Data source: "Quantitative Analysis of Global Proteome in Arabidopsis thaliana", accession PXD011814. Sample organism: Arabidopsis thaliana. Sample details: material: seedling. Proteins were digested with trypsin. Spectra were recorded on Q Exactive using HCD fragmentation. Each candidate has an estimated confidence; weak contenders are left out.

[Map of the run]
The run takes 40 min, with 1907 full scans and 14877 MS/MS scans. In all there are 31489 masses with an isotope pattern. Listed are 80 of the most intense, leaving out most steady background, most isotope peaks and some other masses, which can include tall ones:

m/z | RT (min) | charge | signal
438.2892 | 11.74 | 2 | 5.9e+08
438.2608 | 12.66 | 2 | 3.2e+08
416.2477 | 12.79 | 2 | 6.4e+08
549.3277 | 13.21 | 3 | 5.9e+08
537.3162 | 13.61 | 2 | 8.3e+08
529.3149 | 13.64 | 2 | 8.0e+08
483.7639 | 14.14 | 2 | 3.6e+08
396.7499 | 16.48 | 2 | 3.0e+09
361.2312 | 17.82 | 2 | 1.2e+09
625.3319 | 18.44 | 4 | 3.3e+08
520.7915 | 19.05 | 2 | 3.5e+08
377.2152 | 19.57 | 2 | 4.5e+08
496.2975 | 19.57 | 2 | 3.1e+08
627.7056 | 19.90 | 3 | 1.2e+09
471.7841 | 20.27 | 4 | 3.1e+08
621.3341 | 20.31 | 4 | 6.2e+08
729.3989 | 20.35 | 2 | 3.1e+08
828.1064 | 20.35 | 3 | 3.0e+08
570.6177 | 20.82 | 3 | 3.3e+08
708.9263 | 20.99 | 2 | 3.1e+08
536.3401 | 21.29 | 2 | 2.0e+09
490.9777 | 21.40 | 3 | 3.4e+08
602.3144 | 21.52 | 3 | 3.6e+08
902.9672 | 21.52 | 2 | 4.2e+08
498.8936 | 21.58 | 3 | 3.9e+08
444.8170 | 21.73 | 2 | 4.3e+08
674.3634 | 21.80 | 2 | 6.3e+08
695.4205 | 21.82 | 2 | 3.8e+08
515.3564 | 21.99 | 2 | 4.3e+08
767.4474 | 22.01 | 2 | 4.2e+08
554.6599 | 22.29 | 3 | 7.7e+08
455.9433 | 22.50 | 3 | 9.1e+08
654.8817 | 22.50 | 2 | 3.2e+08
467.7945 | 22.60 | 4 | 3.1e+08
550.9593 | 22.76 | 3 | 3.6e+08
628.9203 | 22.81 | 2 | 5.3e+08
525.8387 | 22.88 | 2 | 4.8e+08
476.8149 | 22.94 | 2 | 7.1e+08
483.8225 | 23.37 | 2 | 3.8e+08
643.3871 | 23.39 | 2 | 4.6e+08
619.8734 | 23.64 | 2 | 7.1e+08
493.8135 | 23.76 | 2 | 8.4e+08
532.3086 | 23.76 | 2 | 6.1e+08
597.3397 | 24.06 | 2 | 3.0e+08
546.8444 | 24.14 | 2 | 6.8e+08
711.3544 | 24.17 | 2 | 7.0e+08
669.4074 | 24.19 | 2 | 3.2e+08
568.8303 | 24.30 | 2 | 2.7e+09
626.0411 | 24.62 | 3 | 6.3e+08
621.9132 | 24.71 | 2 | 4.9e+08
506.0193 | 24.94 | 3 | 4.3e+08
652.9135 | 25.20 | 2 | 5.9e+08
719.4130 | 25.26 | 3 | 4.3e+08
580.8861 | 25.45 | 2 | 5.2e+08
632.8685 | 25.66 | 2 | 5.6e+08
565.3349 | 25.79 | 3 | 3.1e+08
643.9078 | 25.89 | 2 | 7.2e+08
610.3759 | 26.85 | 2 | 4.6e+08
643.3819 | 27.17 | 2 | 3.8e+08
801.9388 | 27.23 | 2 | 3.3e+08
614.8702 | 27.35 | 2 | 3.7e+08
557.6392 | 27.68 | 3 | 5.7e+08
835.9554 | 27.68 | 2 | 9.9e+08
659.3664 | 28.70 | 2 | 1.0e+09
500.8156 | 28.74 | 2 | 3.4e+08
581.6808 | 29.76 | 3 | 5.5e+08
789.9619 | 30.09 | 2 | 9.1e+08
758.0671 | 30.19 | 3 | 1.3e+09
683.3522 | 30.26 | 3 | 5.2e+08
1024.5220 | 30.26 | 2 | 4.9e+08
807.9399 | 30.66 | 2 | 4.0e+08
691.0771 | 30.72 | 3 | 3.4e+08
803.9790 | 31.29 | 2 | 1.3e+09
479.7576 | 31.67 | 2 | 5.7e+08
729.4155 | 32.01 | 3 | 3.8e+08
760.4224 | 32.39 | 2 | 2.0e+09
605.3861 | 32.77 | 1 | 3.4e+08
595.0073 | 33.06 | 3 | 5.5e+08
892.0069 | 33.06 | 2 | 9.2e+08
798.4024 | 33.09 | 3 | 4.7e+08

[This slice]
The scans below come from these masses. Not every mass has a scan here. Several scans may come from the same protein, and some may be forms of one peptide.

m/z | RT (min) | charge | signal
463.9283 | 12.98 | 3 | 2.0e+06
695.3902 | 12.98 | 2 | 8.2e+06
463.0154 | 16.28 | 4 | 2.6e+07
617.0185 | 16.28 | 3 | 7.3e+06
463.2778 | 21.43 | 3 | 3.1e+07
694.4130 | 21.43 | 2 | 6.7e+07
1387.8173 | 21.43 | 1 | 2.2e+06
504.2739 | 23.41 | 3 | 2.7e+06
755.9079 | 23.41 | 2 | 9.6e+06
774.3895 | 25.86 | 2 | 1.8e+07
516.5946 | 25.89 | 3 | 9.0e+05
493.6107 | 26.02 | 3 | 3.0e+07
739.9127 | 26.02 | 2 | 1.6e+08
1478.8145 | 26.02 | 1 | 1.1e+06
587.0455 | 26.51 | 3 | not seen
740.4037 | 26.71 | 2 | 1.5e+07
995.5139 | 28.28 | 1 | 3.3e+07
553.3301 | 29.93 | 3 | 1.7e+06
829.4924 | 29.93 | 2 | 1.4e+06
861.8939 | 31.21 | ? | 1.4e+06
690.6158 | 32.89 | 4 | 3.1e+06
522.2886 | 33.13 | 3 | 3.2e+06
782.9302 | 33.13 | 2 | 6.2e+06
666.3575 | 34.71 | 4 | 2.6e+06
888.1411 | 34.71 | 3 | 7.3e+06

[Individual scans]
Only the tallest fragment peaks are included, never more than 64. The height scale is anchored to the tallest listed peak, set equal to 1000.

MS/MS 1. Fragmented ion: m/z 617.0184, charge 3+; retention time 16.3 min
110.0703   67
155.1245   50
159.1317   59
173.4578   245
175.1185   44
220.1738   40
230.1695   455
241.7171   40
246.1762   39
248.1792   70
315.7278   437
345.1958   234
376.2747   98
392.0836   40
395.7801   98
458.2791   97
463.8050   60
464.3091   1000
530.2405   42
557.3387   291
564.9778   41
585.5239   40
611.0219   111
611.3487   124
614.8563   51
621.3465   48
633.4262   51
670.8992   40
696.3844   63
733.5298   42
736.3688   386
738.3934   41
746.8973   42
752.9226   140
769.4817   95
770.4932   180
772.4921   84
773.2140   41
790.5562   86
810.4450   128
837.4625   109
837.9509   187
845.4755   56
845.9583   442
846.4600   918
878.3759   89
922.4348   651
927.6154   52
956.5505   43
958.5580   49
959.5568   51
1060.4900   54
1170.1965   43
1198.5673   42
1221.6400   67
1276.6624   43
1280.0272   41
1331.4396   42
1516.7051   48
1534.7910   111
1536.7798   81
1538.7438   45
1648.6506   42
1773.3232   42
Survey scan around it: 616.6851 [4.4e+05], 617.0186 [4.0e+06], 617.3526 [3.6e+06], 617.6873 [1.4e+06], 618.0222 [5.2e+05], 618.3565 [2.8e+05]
Sequence: [TMT6plex]-DLYDADHGK[TMT6plex]K[TMT6plex] (confidence 0.99)
From: ATP sulfurylase 1, chloroplastic (APS1, Q9LIK9) (or a close relative)
Assignments: 110.0703 immonium H; 230.1695 cleaved tag; 345.1958 b1; 376.2747 y1; 395.7801 y3^2; 458.2791 b2; 464.3091 y4^2; 557.3387 y6^2; 611.0219 p-H2O^3; 611.3487 p-NH3^3; 614.8563 y7^2; 621.3465 b3; 696.3844 y8^2; 733.5298 y2; 736.3688 b4; 752.9226 y9^2; 790.5562 y3; 922.4348 b6; 927.6154 y4

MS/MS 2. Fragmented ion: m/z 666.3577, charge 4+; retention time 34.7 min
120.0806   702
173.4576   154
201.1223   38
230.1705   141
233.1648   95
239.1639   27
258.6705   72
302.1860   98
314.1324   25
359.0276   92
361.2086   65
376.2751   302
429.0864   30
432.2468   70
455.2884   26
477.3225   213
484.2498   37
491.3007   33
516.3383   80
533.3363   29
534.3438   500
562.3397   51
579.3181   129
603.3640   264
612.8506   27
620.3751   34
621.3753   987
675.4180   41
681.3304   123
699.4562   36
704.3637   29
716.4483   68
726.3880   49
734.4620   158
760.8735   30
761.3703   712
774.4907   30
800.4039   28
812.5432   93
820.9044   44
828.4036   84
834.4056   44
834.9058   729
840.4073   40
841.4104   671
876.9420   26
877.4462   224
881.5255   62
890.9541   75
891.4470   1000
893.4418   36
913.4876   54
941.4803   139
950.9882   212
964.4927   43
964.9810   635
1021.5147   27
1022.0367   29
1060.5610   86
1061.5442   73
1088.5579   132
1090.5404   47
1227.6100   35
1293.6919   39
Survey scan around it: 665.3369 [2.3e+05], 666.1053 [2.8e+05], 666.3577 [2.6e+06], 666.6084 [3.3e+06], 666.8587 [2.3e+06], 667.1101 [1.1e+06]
Sequence: [TMT6plex]-MAFFDPSRPQDFLFISGTK[TMT6plex] (confidence 0.99)
From: ATP sulfurylase 1, chloroplastic (APS1, Q9LIK9)
Assignments: 120.0806 immonium F; 201.1223 internal IS; 230.1705 cleaved tag; 239.1639 y2^2; 258.6705 y3-H2O^2; 302.1860 y4-H2O^2; 361.2086 b1; 376.2751 y1; 432.2468 b2; 477.3225 y2; 516.3383 y3-H2O; 534.3438 y3; 562.3397 y8-H2O^2; 579.3181 b3; 603.3640 y4-H2O; 621.3753 y4; 681.3304 internal PSRPQD; 716.4483 y5-H2O; 726.3880 b4; 734.4620 y5; 761.3703 b11^2; 834.9058 b12^2; 841.4104 b5; 881.5255 y6; 891.4470 b13^2; 964.9810 b14^2; 1021.5147 b15^2
Probable second peptide in the scan: [TMT6plex]-GVSLLLPTDVVIADK[TMT6plex], 3+, precursor 666.75. Ions: 491.3007 y2; 675.4180 y4; 699.4562 b5; 774.4907 y5; 812.5432 b6

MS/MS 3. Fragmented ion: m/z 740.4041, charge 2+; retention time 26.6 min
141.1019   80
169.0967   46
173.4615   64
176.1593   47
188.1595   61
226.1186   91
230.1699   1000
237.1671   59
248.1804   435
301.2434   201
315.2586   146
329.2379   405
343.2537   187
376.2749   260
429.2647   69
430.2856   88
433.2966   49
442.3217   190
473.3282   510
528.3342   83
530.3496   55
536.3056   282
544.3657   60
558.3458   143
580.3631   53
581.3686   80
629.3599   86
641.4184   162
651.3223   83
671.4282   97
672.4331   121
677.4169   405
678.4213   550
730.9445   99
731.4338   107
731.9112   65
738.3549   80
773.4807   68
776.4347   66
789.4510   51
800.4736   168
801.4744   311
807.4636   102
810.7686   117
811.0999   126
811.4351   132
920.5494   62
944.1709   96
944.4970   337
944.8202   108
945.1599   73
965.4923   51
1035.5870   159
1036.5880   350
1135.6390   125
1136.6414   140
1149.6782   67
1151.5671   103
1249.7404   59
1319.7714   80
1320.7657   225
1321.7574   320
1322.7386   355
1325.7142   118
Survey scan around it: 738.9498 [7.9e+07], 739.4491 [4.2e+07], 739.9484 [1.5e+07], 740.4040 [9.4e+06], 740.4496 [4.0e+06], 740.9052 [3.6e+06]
Sequence: [TMT6plex]-VWNLSN[Deamidated]C[Carbamidomethyl]K[TMT6plex] (confidence 0.98)
From: Small ribosomal subunit protein RACK1z (RACK1A, O24456)
Assignments: 230.1699 cleaved tag; 301.2434 a1; 329.2379 b1; 376.2749 y1; 536.3056 y2; 629.3599 b3; 944.4970 b6; 965.4923 y6; 1151.5671 y7

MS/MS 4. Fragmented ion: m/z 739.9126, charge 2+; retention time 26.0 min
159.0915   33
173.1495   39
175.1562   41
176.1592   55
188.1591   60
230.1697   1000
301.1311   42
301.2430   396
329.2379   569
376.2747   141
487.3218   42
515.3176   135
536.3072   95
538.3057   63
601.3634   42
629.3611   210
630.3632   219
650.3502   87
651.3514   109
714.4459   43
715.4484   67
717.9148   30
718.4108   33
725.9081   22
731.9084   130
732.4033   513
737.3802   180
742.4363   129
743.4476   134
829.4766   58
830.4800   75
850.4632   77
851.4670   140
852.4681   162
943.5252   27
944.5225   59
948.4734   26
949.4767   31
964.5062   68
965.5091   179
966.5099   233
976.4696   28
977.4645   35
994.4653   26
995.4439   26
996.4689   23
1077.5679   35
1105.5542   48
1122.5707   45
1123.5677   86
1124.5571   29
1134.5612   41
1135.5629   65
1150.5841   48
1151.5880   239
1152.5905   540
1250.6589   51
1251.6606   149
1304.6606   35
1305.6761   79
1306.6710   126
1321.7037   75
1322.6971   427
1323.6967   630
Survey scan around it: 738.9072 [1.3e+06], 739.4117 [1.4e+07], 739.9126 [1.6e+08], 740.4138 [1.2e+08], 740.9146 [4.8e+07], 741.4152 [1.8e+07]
Against scan 3, the neutral mass is about 0.98 Da lighter. Recurring here: scan 3's b1, b3, y1 and y2. Moved by the same mass: that scan's b6 to 943.5252, y6 to 964.5062, y7 to 1150.5841.
Sequence: [TMT6plex]-VWNLSNC[Carbamidomethyl]K[TMT6plex] (confidence 0.99)
From: Small ribosomal subunit protein RACK1z (RACK1A, O24456)
Assignments: 159.0915 immonium W; 230.1697 cleaved tag; 301.2430 a1; 329.2379 b1; 376.2747 y1; 487.3218 a2; 515.3176 b2; 536.3072 y2; 601.3634 a3; 629.3611 b3; 650.3502 y3; 737.3802 y4; 829.4766 b5; 850.4632 y5; 943.5252 b6; 964.5062 y6; 1150.5841 y7

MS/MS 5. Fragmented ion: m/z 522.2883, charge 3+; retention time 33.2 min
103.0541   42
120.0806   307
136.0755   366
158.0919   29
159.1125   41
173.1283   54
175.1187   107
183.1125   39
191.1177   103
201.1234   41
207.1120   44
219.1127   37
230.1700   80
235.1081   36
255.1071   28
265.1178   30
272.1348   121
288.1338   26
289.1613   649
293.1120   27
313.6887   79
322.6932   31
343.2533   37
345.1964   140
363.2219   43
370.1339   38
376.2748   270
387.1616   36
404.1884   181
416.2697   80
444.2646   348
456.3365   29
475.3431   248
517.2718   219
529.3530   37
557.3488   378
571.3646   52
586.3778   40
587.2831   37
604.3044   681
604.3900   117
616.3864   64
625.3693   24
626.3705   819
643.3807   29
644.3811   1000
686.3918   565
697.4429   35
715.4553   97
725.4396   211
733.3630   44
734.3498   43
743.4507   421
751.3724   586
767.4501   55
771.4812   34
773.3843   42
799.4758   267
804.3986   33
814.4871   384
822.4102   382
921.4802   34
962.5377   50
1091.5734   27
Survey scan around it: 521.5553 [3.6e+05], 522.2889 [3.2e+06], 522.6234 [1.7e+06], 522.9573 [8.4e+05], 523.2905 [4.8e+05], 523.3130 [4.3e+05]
Sequence: [TMT6plex]-DVLSVAFSLDNR (confidence 0.99)
From: Small ribosomal subunit protein RACK1z (RACK1A, O24456)
Assignments: 120.0806 immonium F; 158.0919 y1-NH3; 173.1283 internal LS-CO; 175.1187 y1; 183.1125 internal LS-H2O; 191.1177 internal AF-CO; 201.1234 internal LS; 207.1120 internal FS-CO; 219.1127 internal AF; 230.1700 cleaved tag; 235.1081 internal FS; 272.1348 y2-NH3; 289.1613 y2; 345.1964 b1; 387.1616 y3-NH3; 404.1884 y3; 416.2697 a2; 444.2646 b2; 517.2718 y4; 529.3530 a3; 557.3488 b3; 587.2831 y5-NH3; 604.3044 y5; 616.3864 a4; 626.3705 b4-H2O; 644.3811 b4; 715.4553 a5; 725.4396 b5-H2O; 733.3630 y6-H2O; 734.3498 y6-NH3; 743.4507 b5; 751.3724 y6; 804.3986 y7-H2O; 814.4871 b6; 822.4102 y7; 921.4802 y8

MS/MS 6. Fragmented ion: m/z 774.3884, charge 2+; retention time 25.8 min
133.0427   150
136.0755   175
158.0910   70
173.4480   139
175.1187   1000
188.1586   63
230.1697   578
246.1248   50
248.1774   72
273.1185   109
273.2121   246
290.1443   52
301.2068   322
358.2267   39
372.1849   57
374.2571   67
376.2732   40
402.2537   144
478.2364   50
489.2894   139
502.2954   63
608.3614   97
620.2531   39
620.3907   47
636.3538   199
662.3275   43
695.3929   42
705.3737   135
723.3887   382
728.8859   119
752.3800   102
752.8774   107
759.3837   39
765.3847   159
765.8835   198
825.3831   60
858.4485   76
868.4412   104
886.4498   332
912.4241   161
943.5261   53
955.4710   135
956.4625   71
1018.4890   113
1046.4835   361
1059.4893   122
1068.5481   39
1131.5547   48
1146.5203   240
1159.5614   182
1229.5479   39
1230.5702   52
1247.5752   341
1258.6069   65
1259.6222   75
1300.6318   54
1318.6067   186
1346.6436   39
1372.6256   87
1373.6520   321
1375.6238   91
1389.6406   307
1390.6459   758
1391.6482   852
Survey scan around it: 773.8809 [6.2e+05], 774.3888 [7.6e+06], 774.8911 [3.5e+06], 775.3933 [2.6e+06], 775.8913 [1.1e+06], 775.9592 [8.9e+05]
Sequence: [TMT6plex]-ATSFSYC[Carbamidomethyl]LVDR (confidence 0.99)
From: Protein ASPARTIC PROTEASE IN GUARD CELL 1 (ASPG1, Q9LS40)
Assignments: 133.0427 immonium C(cam); 136.0755 immonium Y; 158.0910 y1-NH3; 175.1187 y1; 230.1697 cleaved tag; 273.1185 y2-NH3; 273.2121 a1; 290.1443 y2; 301.2068 b1; 372.1849 y3-NH3; 374.2571 a2; 402.2537 b2; 489.2894 b3; 502.2954 y4; 608.3614 a4; 636.3538 b4; 662.3275 y5; 695.3929 a5; 705.3737 b5-H2O; 723.3887 b5; 765.3847 p-H2O^2; 765.8835 p-NH3^2; 825.3831 y6; 858.4485 a6; 868.4412 b6-H2O; 886.4498 b6; 912.4241 y7; 1018.4890 a7; 1046.4835 b7; 1059.4893 y8; 1146.5203 y9; 1159.5614 b8; 1229.5479 y10-H2O; 1247.5752 y10; 1373.6520 b10

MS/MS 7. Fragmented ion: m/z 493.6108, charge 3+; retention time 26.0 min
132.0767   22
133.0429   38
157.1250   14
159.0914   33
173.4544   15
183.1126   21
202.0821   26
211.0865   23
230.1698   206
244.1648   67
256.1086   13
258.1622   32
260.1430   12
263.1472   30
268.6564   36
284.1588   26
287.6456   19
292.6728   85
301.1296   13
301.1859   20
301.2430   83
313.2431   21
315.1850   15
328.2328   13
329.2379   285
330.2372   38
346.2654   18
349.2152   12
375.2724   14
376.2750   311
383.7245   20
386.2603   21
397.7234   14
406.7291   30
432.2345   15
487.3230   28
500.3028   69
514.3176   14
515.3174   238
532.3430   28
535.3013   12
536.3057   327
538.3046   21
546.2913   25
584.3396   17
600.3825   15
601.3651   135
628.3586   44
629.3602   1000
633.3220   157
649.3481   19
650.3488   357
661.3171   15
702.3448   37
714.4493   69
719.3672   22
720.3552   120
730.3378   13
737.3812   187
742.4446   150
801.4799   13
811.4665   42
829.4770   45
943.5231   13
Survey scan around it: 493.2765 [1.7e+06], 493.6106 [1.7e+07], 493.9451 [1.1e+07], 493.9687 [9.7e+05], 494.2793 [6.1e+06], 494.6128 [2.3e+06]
The same neutral mass as scan 4, in a different charge state and at about the same time. The peaks in common include that scan's b2, b3, b5, b6, y1, y2, y3 and y4.
Sequence: [TMT6plex]-VWNLSNC[Carbamidomethyl]K[TMT6plex] (confidence 0.99)
From: Small ribosomal subunit protein RACK1z (RACK1A, O24456)
Assignments: 133.0429 immonium C(cam); 159.0914 immonium W; 202.0821 internal SN; 230.1698 cleaved tag; 260.1430 y2-NH3^2; 268.6564 y2^2; 284.1588 y5^3; 301.1296 internal WN; 301.2430 a1; 329.2379 b1; 376.2750 y1; 487.3230 a2; 515.3174 b2; 536.3057 y2; 601.3651 a3; 629.3602 b3; 633.3220 y3-NH3; 650.3488 y3; 714.4493 a4; 719.3672 y4-H2O; 720.3552 y4-NH3; 737.3812 y4; 742.4446 b4; 801.4799 a5; 811.4665 b5-H2O; 829.4770 b5; 943.5231 b6

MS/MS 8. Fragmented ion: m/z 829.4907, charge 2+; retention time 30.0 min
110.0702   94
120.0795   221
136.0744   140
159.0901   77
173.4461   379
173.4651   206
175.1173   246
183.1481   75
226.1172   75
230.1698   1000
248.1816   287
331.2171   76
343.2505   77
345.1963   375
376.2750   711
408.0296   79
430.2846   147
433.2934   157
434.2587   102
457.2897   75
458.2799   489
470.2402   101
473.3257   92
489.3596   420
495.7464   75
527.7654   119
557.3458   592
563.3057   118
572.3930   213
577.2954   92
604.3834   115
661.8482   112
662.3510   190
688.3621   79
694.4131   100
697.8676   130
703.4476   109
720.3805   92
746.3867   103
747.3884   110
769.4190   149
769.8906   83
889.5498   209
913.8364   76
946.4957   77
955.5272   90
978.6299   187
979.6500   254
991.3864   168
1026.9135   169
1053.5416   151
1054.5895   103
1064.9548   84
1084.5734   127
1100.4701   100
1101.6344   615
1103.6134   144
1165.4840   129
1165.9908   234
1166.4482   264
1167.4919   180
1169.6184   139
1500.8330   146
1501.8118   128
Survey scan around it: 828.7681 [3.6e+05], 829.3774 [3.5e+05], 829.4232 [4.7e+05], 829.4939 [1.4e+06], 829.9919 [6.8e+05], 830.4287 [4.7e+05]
Sequence: [TMT6plex]-DIVPDSVVDLK[TMT6plex] (confidence 0.99)
From: Uncharacterized protein At1g09290 (At1g09290, Q8H122)
Assignments: 230.1698 cleaved tag; 345.1963 b1; 376.2750 y1; 430.2846 a2; 458.2799 b2; 489.3596 y2; 557.3458 b3; 604.3834 y3; 703.4476 y4; 769.4190 b5; 889.5498 y6; 955.5272 b7; 1054.5895 b8; 1101.6344 y8; 1169.6184 b9

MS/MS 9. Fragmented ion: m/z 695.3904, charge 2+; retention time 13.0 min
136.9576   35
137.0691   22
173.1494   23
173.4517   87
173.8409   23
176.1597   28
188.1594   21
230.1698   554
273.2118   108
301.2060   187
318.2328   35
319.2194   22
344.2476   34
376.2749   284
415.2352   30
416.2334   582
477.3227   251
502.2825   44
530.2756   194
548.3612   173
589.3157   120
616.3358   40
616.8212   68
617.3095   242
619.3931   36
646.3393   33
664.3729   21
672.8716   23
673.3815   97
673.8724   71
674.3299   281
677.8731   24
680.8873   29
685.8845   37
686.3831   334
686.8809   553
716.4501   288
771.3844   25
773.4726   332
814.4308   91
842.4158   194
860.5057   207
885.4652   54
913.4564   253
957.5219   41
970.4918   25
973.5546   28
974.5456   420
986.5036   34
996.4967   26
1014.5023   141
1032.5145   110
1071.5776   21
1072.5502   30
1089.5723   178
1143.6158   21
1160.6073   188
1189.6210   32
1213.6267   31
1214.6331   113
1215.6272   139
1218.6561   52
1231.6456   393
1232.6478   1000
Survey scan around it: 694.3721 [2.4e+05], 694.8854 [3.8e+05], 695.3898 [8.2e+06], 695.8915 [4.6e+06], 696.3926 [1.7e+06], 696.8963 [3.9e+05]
Sequence: [TMT6plex]-ADNSGPAATK[TMT6plex] (confidence 0.99)
From: Small ribosomal subunit protein RACK1z (RACK1A, O24456)
Assignments: 230.1698 cleaved tag; 273.2118 a1; 301.2060 b1; 376.2749 y1; 416.2334 b2; 477.3227 y2; 502.2825 a3; 530.2756 b3; 548.3612 y3; 589.3157 a4; 617.3095 b4; 619.3931 y4; 646.3393 a5; 674.3299 b5; 686.3831 p-H2O^2; 686.8809 p-NH3^2; 716.4501 y5; 771.3844 b6; 773.4726 y6; 842.4158 b7; 860.5057 y7; 885.4652 a8; 913.4564 b8; 957.5219 y8-NH3; 974.5456 y8; 986.5036 a9; 996.4967 b9-H2O; 1014.5023 b9; 1072.5502 y9-NH3; 1089.5723 y9

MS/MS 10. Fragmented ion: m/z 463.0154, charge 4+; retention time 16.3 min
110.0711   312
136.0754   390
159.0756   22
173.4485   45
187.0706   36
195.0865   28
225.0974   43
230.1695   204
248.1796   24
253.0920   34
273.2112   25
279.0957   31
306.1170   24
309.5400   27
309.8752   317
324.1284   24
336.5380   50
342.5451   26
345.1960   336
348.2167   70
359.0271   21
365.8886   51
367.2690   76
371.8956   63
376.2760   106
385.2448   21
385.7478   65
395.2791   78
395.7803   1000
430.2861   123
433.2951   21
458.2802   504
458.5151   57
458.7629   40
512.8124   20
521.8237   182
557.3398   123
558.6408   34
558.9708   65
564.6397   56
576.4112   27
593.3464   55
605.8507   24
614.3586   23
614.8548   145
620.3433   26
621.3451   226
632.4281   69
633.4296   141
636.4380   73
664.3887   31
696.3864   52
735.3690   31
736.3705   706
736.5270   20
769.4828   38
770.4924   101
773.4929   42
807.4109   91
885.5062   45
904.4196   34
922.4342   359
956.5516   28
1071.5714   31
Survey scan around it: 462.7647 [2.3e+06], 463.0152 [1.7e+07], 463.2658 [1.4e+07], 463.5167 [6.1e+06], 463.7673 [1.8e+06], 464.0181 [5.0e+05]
Same neutral mass as scan 1, at another charge and at about the same time. The peaks in common include that scan's b3, b4, b6, y1, y3^2, y6^2, y7^2 and y8^2.
Sequence: [TMT6plex]-DLYDADHGK[TMT6plex]K[TMT6plex] (confidence 0.99)
From: ATP sulfurylase 1, chloroplastic (APS1, Q9LIK9) (or a close relative)
Assignments: 110.0711 immonium H; 136.0754 immonium Y; 159.0756 internal DA-CO; 187.0706 internal DA; 195.0865 internal HG; 225.0974 internal DH-CO; 230.1695 cleaved tag; 253.0920 internal DH; 279.0957 internal YD; 309.8752 y4^3; 324.1284 internal ADH; 345.1960 b1; 348.2167 y5^3; 367.2690 y2^2; 371.8956 y6^3; 376.2760 y1; 395.7803 y3^2; 430.2861 a2; 458.2802 b2; 458.5151 p-H2O^4; 458.7629 p-NH3^4; 512.8124 y5-H2O^2; 521.8237 y5^2; 557.3398 y6^2; 593.3464 a3; 605.8507 y7-H2O^2; 614.8548 y7^2; 621.3451 b3; 696.3864 y8^2; 736.3705 b4; 807.4109 b5; 904.4196 b6-H2O; 922.4342 b6

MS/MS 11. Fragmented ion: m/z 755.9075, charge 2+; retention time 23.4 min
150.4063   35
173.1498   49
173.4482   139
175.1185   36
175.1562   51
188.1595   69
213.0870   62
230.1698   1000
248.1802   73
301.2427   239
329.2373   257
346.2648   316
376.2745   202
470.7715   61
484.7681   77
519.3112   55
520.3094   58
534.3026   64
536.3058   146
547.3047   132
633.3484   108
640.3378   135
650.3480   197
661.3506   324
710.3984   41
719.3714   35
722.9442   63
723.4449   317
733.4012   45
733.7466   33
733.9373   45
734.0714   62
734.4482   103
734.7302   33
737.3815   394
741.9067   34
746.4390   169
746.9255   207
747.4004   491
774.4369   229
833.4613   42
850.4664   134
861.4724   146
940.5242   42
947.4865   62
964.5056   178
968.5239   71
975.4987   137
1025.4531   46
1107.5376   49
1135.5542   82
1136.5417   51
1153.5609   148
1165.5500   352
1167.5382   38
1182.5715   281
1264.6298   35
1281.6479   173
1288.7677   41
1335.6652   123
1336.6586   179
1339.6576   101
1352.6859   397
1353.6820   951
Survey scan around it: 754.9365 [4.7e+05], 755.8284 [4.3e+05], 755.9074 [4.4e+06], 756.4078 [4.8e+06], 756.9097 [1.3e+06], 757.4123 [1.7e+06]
Relative to scan 4, the neutral mass is about 31.99 Da heavier. Recurring here: that scan's b1, y1, y2, y3, y4, y5 and y6. Moved by the same mass: that scan's b2 to 547.3047, b3 to 661.3506, b5 to 861.4724, b6 to 975.4987, y7 to 1182.5715.
Sequence: [TMT6plex]-VW[Dioxidation]NLSNC[Carbamidomethyl]K[TMT6plex] (confidence 0.90)
From: Small ribosomal subunit protein RACK1z (RACK1A, O24456)
Assignments: 230.1698 cleaved tag; 301.2427 a1; 329.2373 b1; 376.2745 y1; 519.3112 a2; 536.3058 y2; 547.3047 b2; 633.3484 a3; 650.3480 y3; 661.3506 b3; 719.3714 y4-H2O; 737.3815 y4; 746.4390 a4; 747.4004 p-NH3^2; 774.4369 b4; 850.4664 y5; 861.4724 b5; 947.4865 y6-NH3; 964.5056 y6; 975.4987 b6; 1107.5376 a7; 1135.5542 b7; 1165.5500 y7-NH3; 1182.5715 y7

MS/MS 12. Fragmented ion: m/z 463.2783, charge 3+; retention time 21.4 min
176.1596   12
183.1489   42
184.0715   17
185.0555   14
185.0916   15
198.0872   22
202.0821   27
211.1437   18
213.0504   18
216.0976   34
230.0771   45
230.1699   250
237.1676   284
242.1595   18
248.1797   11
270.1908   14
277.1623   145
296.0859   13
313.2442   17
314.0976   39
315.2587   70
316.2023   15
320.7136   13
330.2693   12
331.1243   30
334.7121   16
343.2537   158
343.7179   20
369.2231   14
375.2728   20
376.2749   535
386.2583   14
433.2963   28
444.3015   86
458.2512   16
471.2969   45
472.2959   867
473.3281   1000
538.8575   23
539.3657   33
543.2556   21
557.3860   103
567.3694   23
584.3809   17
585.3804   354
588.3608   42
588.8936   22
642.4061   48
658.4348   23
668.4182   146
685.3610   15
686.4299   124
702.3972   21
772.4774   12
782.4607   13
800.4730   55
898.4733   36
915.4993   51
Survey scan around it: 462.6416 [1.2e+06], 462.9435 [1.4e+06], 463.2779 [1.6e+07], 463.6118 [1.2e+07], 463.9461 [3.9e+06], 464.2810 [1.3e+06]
Sequence: [TMT6plex]-IEITNDPK[TMT6plex] (confidence 0.99)
From: Ornithine transcarbamylase, chloroplastic (OTC, O50039)
Assignments: 198.0872 internal TN-H2O; 202.0821 internal ND-CO; 216.0976 internal TN; 230.0771 internal ND; 230.1699 cleaved tag; 237.1676 y2^2; 315.2587 a1; 331.1243 internal TND; 343.2537 b1; 376.2749 y1; 444.3015 a2; 472.2959 b2; 473.3281 y2; 557.3860 a3; 567.3694 b3-H2O; 585.3804 b3; 588.3608 y3; 658.4348 a4; 668.4182 b4-H2O; 686.4299 b4; 702.3972 y4; 772.4774 a5; 782.4607 b5-H2O; 800.4730 b5; 898.4733 b6-NH3; 915.4993 b6

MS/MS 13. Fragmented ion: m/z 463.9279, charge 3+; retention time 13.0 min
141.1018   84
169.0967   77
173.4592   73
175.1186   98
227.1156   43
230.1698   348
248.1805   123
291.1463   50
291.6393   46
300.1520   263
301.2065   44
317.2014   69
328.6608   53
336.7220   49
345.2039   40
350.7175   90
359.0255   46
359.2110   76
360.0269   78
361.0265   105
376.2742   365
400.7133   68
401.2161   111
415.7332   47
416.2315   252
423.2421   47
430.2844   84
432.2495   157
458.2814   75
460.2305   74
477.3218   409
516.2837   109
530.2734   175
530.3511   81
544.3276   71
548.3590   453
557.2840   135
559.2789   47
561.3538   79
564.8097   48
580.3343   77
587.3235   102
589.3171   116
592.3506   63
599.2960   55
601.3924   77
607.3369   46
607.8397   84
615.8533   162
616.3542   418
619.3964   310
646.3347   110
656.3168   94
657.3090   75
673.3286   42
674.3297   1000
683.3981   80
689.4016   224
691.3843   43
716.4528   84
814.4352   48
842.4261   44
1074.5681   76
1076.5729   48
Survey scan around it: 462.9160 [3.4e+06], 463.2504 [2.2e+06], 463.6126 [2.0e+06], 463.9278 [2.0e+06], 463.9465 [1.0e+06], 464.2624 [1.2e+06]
The same neutral mass as scan 9, in a different charge state and at about the same time. The peaks in common include scan 9's b3, b5, b7, y1, y2, y3, y4 and y5.
Sequence: [TMT6plex]-ADNSGPAATK[TMT6plex] (confidence 0.99)
From: Small ribosomal subunit protein RACK1z (RACK1A, O24456)
Assignments: 141.1018 internal PA-CO; 169.0967 internal PA; 230.1698 cleaved tag; 301.2065 b1; 376.2742 y1; 416.2315 b2; 477.3218 y2; 530.2734 b3; 530.3511 y3-H2O; 548.3590 y3; 599.2960 b4-H2O; 619.3964 y4; 646.3347 a5; 656.3168 b5-H2O; 657.3090 b5-NH3; 674.3297 b5; 716.4528 y5; 842.4261 b7

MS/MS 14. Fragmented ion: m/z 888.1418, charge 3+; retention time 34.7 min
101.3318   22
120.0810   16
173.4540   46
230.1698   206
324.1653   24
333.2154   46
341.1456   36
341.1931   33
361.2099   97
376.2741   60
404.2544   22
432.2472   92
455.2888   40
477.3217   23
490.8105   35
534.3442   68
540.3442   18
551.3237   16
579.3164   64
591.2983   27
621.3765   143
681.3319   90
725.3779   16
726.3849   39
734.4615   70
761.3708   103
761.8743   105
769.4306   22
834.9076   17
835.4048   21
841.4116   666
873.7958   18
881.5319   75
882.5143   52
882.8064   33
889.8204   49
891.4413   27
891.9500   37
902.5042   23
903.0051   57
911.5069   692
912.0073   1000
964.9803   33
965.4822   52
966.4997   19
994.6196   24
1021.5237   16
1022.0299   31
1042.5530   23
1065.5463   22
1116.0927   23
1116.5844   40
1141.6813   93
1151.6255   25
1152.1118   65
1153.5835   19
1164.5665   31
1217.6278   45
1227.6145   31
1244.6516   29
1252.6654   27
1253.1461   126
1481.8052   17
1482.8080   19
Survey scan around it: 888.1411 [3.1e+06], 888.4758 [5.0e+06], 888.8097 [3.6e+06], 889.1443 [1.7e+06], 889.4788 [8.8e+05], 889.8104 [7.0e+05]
The same neutral mass as scan 2, at another charge and at about the same time. The peaks in common include scan 2's b14^2, b15^2, y1, y2, y3, y4, y5 and y6.
Sequence: [TMT6plex]-MAFFDPSRPQDFLFISGTK[TMT6plex] (confidence 0.99)
From: ATP sulfurylase 1, chloroplastic (APS1, Q9LIK9)
Assignments: 120.0810 immonium F; 230.1698 cleaved tag; 333.2154 a1; 341.1456 internal PQD; 341.1931 internal PSR; 361.2099 b1; 376.2741 y1; 404.2544 a2; 432.2472 b2; 477.3217 y2; 534.3442 y3; 551.3237 a3; 579.3164 b3; 591.2983 b8^2; 621.3765 y4; 681.3319 internal PSRPQD; 726.3849 b4; 734.4615 y5; 761.3708 b11^2; 761.8743 b11^2 iso1; 834.9076 b12^2; 835.4048 b12^2 iso1; 841.4116 b5; 881.5319 y6; 891.4413 b13^2; 891.9500 b13^2 iso1; 902.5042 y14-H2O^2; 911.5069 y14^2; 912.0073 y14^2 iso1; 964.9803 b14^2; 965.4822 b14^2 iso1; 994.6196 y7; 1021.5237 b15^2; 1022.0299 b15^2 iso1; 1042.5530 y16^2; 1116.0927 y17^2; 1141.6813 y8; 1164.5665 b8-NH3

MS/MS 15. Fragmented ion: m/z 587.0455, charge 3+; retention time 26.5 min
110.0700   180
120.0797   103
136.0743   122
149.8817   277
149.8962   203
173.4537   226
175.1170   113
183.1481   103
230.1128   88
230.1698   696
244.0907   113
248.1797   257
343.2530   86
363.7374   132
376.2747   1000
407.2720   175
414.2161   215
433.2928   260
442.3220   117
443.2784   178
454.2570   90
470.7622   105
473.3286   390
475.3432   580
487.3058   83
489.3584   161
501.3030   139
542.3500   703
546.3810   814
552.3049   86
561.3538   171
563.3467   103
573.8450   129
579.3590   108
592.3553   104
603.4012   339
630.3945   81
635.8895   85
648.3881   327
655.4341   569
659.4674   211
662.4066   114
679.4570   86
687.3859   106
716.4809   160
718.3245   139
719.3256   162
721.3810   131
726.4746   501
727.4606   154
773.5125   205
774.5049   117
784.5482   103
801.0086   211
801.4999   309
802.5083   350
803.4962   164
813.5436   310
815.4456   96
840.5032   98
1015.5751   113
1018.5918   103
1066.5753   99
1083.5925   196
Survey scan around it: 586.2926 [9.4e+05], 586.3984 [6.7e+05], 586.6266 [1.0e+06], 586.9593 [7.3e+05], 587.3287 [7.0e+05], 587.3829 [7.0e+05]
Sequence: [TMT6plex]-GDK[TMT6plex]ELVGILK[TMT6plex] (confidence 0.80) or [TMT6plex]-LVDGK[TMT6plex]EIAVK[TMT6plex] (confidence 0.05)
More than one sequence is compatible with the scan.
From: Sm-like protein LSM5 (LSM5, Q9FKB0), if the peptide is right
Assignments, assuming the first: 230.1698 cleaved tag; 376.2747 y1; 489.3584 y2; 501.3030 b5^2; 635.8895 b8^2; 659.4674 y4; 679.4570 y8^2

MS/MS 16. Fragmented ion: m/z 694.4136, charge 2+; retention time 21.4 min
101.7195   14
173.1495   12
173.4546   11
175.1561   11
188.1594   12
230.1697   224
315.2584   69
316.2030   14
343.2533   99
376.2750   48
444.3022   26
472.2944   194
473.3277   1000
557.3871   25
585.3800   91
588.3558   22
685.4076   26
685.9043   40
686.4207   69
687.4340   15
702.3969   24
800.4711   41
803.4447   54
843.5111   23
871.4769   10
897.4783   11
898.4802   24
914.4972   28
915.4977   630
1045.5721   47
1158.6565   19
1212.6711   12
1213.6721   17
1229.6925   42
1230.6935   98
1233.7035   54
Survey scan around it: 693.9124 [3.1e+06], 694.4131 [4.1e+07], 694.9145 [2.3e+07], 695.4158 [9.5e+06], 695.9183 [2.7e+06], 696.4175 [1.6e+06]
The same neutral mass as scan 12, in a different charge state and at about the same time. The peaks in common include scan 12's b3, b4, b5, b6, y1, y2, y3 and y4.
Sequence: [TMT6plex]-IEITNDPK[TMT6plex] (confidence 0.99)
From: Ornithine transcarbamylase, chloroplastic (OTC, O50039)
Assignments: 230.1697 cleaved tag; 315.2584 a1; 343.2533 b1; 376.2750 y1; 444.3022 a2; 472.2944 b2; 473.3277 y2; 557.3871 a3; 585.3800 b3; 588.3558 y3; 685.4076 p-H2O^2; 685.9043 p-NH3^2; 686.4207 b4; 702.3969 y4; 800.4711 b5; 803.4447 y5; 897.4783 b6-H2O; 915.4977 b6; 1045.5721 y7

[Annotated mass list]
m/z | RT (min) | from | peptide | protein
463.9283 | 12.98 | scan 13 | [TMT6plex]-ADNSGPAATK[TMT6plex] | RACK1A
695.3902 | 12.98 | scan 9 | [TMT6plex]-ADNSGPAATK[TMT6plex] | RACK1A
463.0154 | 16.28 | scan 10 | [TMT6plex]-DLYDADHGK[TMT6plex]K[TMT6plex] | APS1 (or a close relative)
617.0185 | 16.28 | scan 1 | [TMT6plex]-DLYDADHGK[TMT6plex]K[TMT6plex] | APS1 (or a close relative)
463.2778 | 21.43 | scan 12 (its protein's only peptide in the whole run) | [TMT6plex]-IEITNDPK[TMT6plex] | OTC (rests on one peptide)
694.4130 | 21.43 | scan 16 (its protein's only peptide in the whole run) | [TMT6plex]-IEITNDPK[TMT6plex] | OTC (rests on one peptide)
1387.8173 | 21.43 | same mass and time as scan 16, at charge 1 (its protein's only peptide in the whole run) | [TMT6plex]-IEITNDPK[TMT6plex] | OTC (rests on one peptide)
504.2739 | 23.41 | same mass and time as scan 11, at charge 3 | [TMT6plex]-VW[Dioxidation]NLSNC[Carbamidomethyl]K[TMT6plex] | RACK1A
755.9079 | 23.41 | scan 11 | [TMT6plex]-VW[Dioxidation]NLSNC[Carbamidomethyl]K[TMT6plex] | RACK1A
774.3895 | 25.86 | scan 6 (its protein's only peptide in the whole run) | [TMT6plex]-ATSFSYC[Carbamidomethyl]LVDR | ASPG1 (rests on one peptide)
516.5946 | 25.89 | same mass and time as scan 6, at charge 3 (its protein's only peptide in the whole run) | [TMT6plex]-ATSFSYC[Carbamidomethyl]LVDR | ASPG1 (rests on one peptide)
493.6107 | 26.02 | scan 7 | [TMT6plex]-VWNLSNC[Carbamidomethyl]K[TMT6plex] | RACK1A
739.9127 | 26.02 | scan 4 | [TMT6plex]-VWNLSNC[Carbamidomethyl]K[TMT6plex] | RACK1A
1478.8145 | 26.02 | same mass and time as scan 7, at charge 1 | [TMT6plex]-VWNLSNC[Carbamidomethyl]K[TMT6plex] | RACK1A
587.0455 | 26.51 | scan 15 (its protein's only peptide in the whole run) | [TMT6plex]-GDK[TMT6plex]ELVGILK[TMT6plex] (uncertain) | LSM5, if the peptide is right (rests on one peptide)
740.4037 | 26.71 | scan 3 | [TMT6plex]-VWNLSN[Deamidated]C[Carbamidomethyl]K[TMT6plex] | RACK1A
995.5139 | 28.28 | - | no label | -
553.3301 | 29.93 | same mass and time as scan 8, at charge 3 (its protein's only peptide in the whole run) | [TMT6plex]-DIVPDSVVDLK[TMT6plex] | Uncharacterized protein At1g09290 (Q8H122) (rests on one peptide)
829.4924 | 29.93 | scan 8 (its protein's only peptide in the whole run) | [TMT6plex]-DIVPDSVVDLK[TMT6plex] | Uncharacterized protein At1g09290 (Q8H122) (rests on one peptide)
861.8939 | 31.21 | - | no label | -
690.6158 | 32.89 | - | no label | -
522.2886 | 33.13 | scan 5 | [TMT6plex]-DVLSVAFSLDNR | RACK1A
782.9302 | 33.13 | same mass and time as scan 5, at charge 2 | [TMT6plex]-DVLSVAFSLDNR | RACK1A
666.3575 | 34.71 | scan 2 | [TMT6plex]-MAFFDPSRPQDFLFISGTK[TMT6plex] | APS1
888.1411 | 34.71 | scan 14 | [TMT6plex]-MAFFDPSRPQDFLFISGTK[TMT6plex] | APS1

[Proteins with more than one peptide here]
- Scans 1, 2, 10 and 14: 2 peptides of ATP sulfurylase 1, chloroplastic (APS1, Q9LIK9). These scans cover residues 363-372 and 400-418 of its 463 residues. 1 of the peptides could also come from a close relative.
- Scans 3, 4, 5, 7, 9, 11 and 13: 3 peptides of Small ribosomal subunit protein RACK1z (RACK1A, O24456). These scans cover residues 107-118, 178-185 and 283-292 of its 327 residues.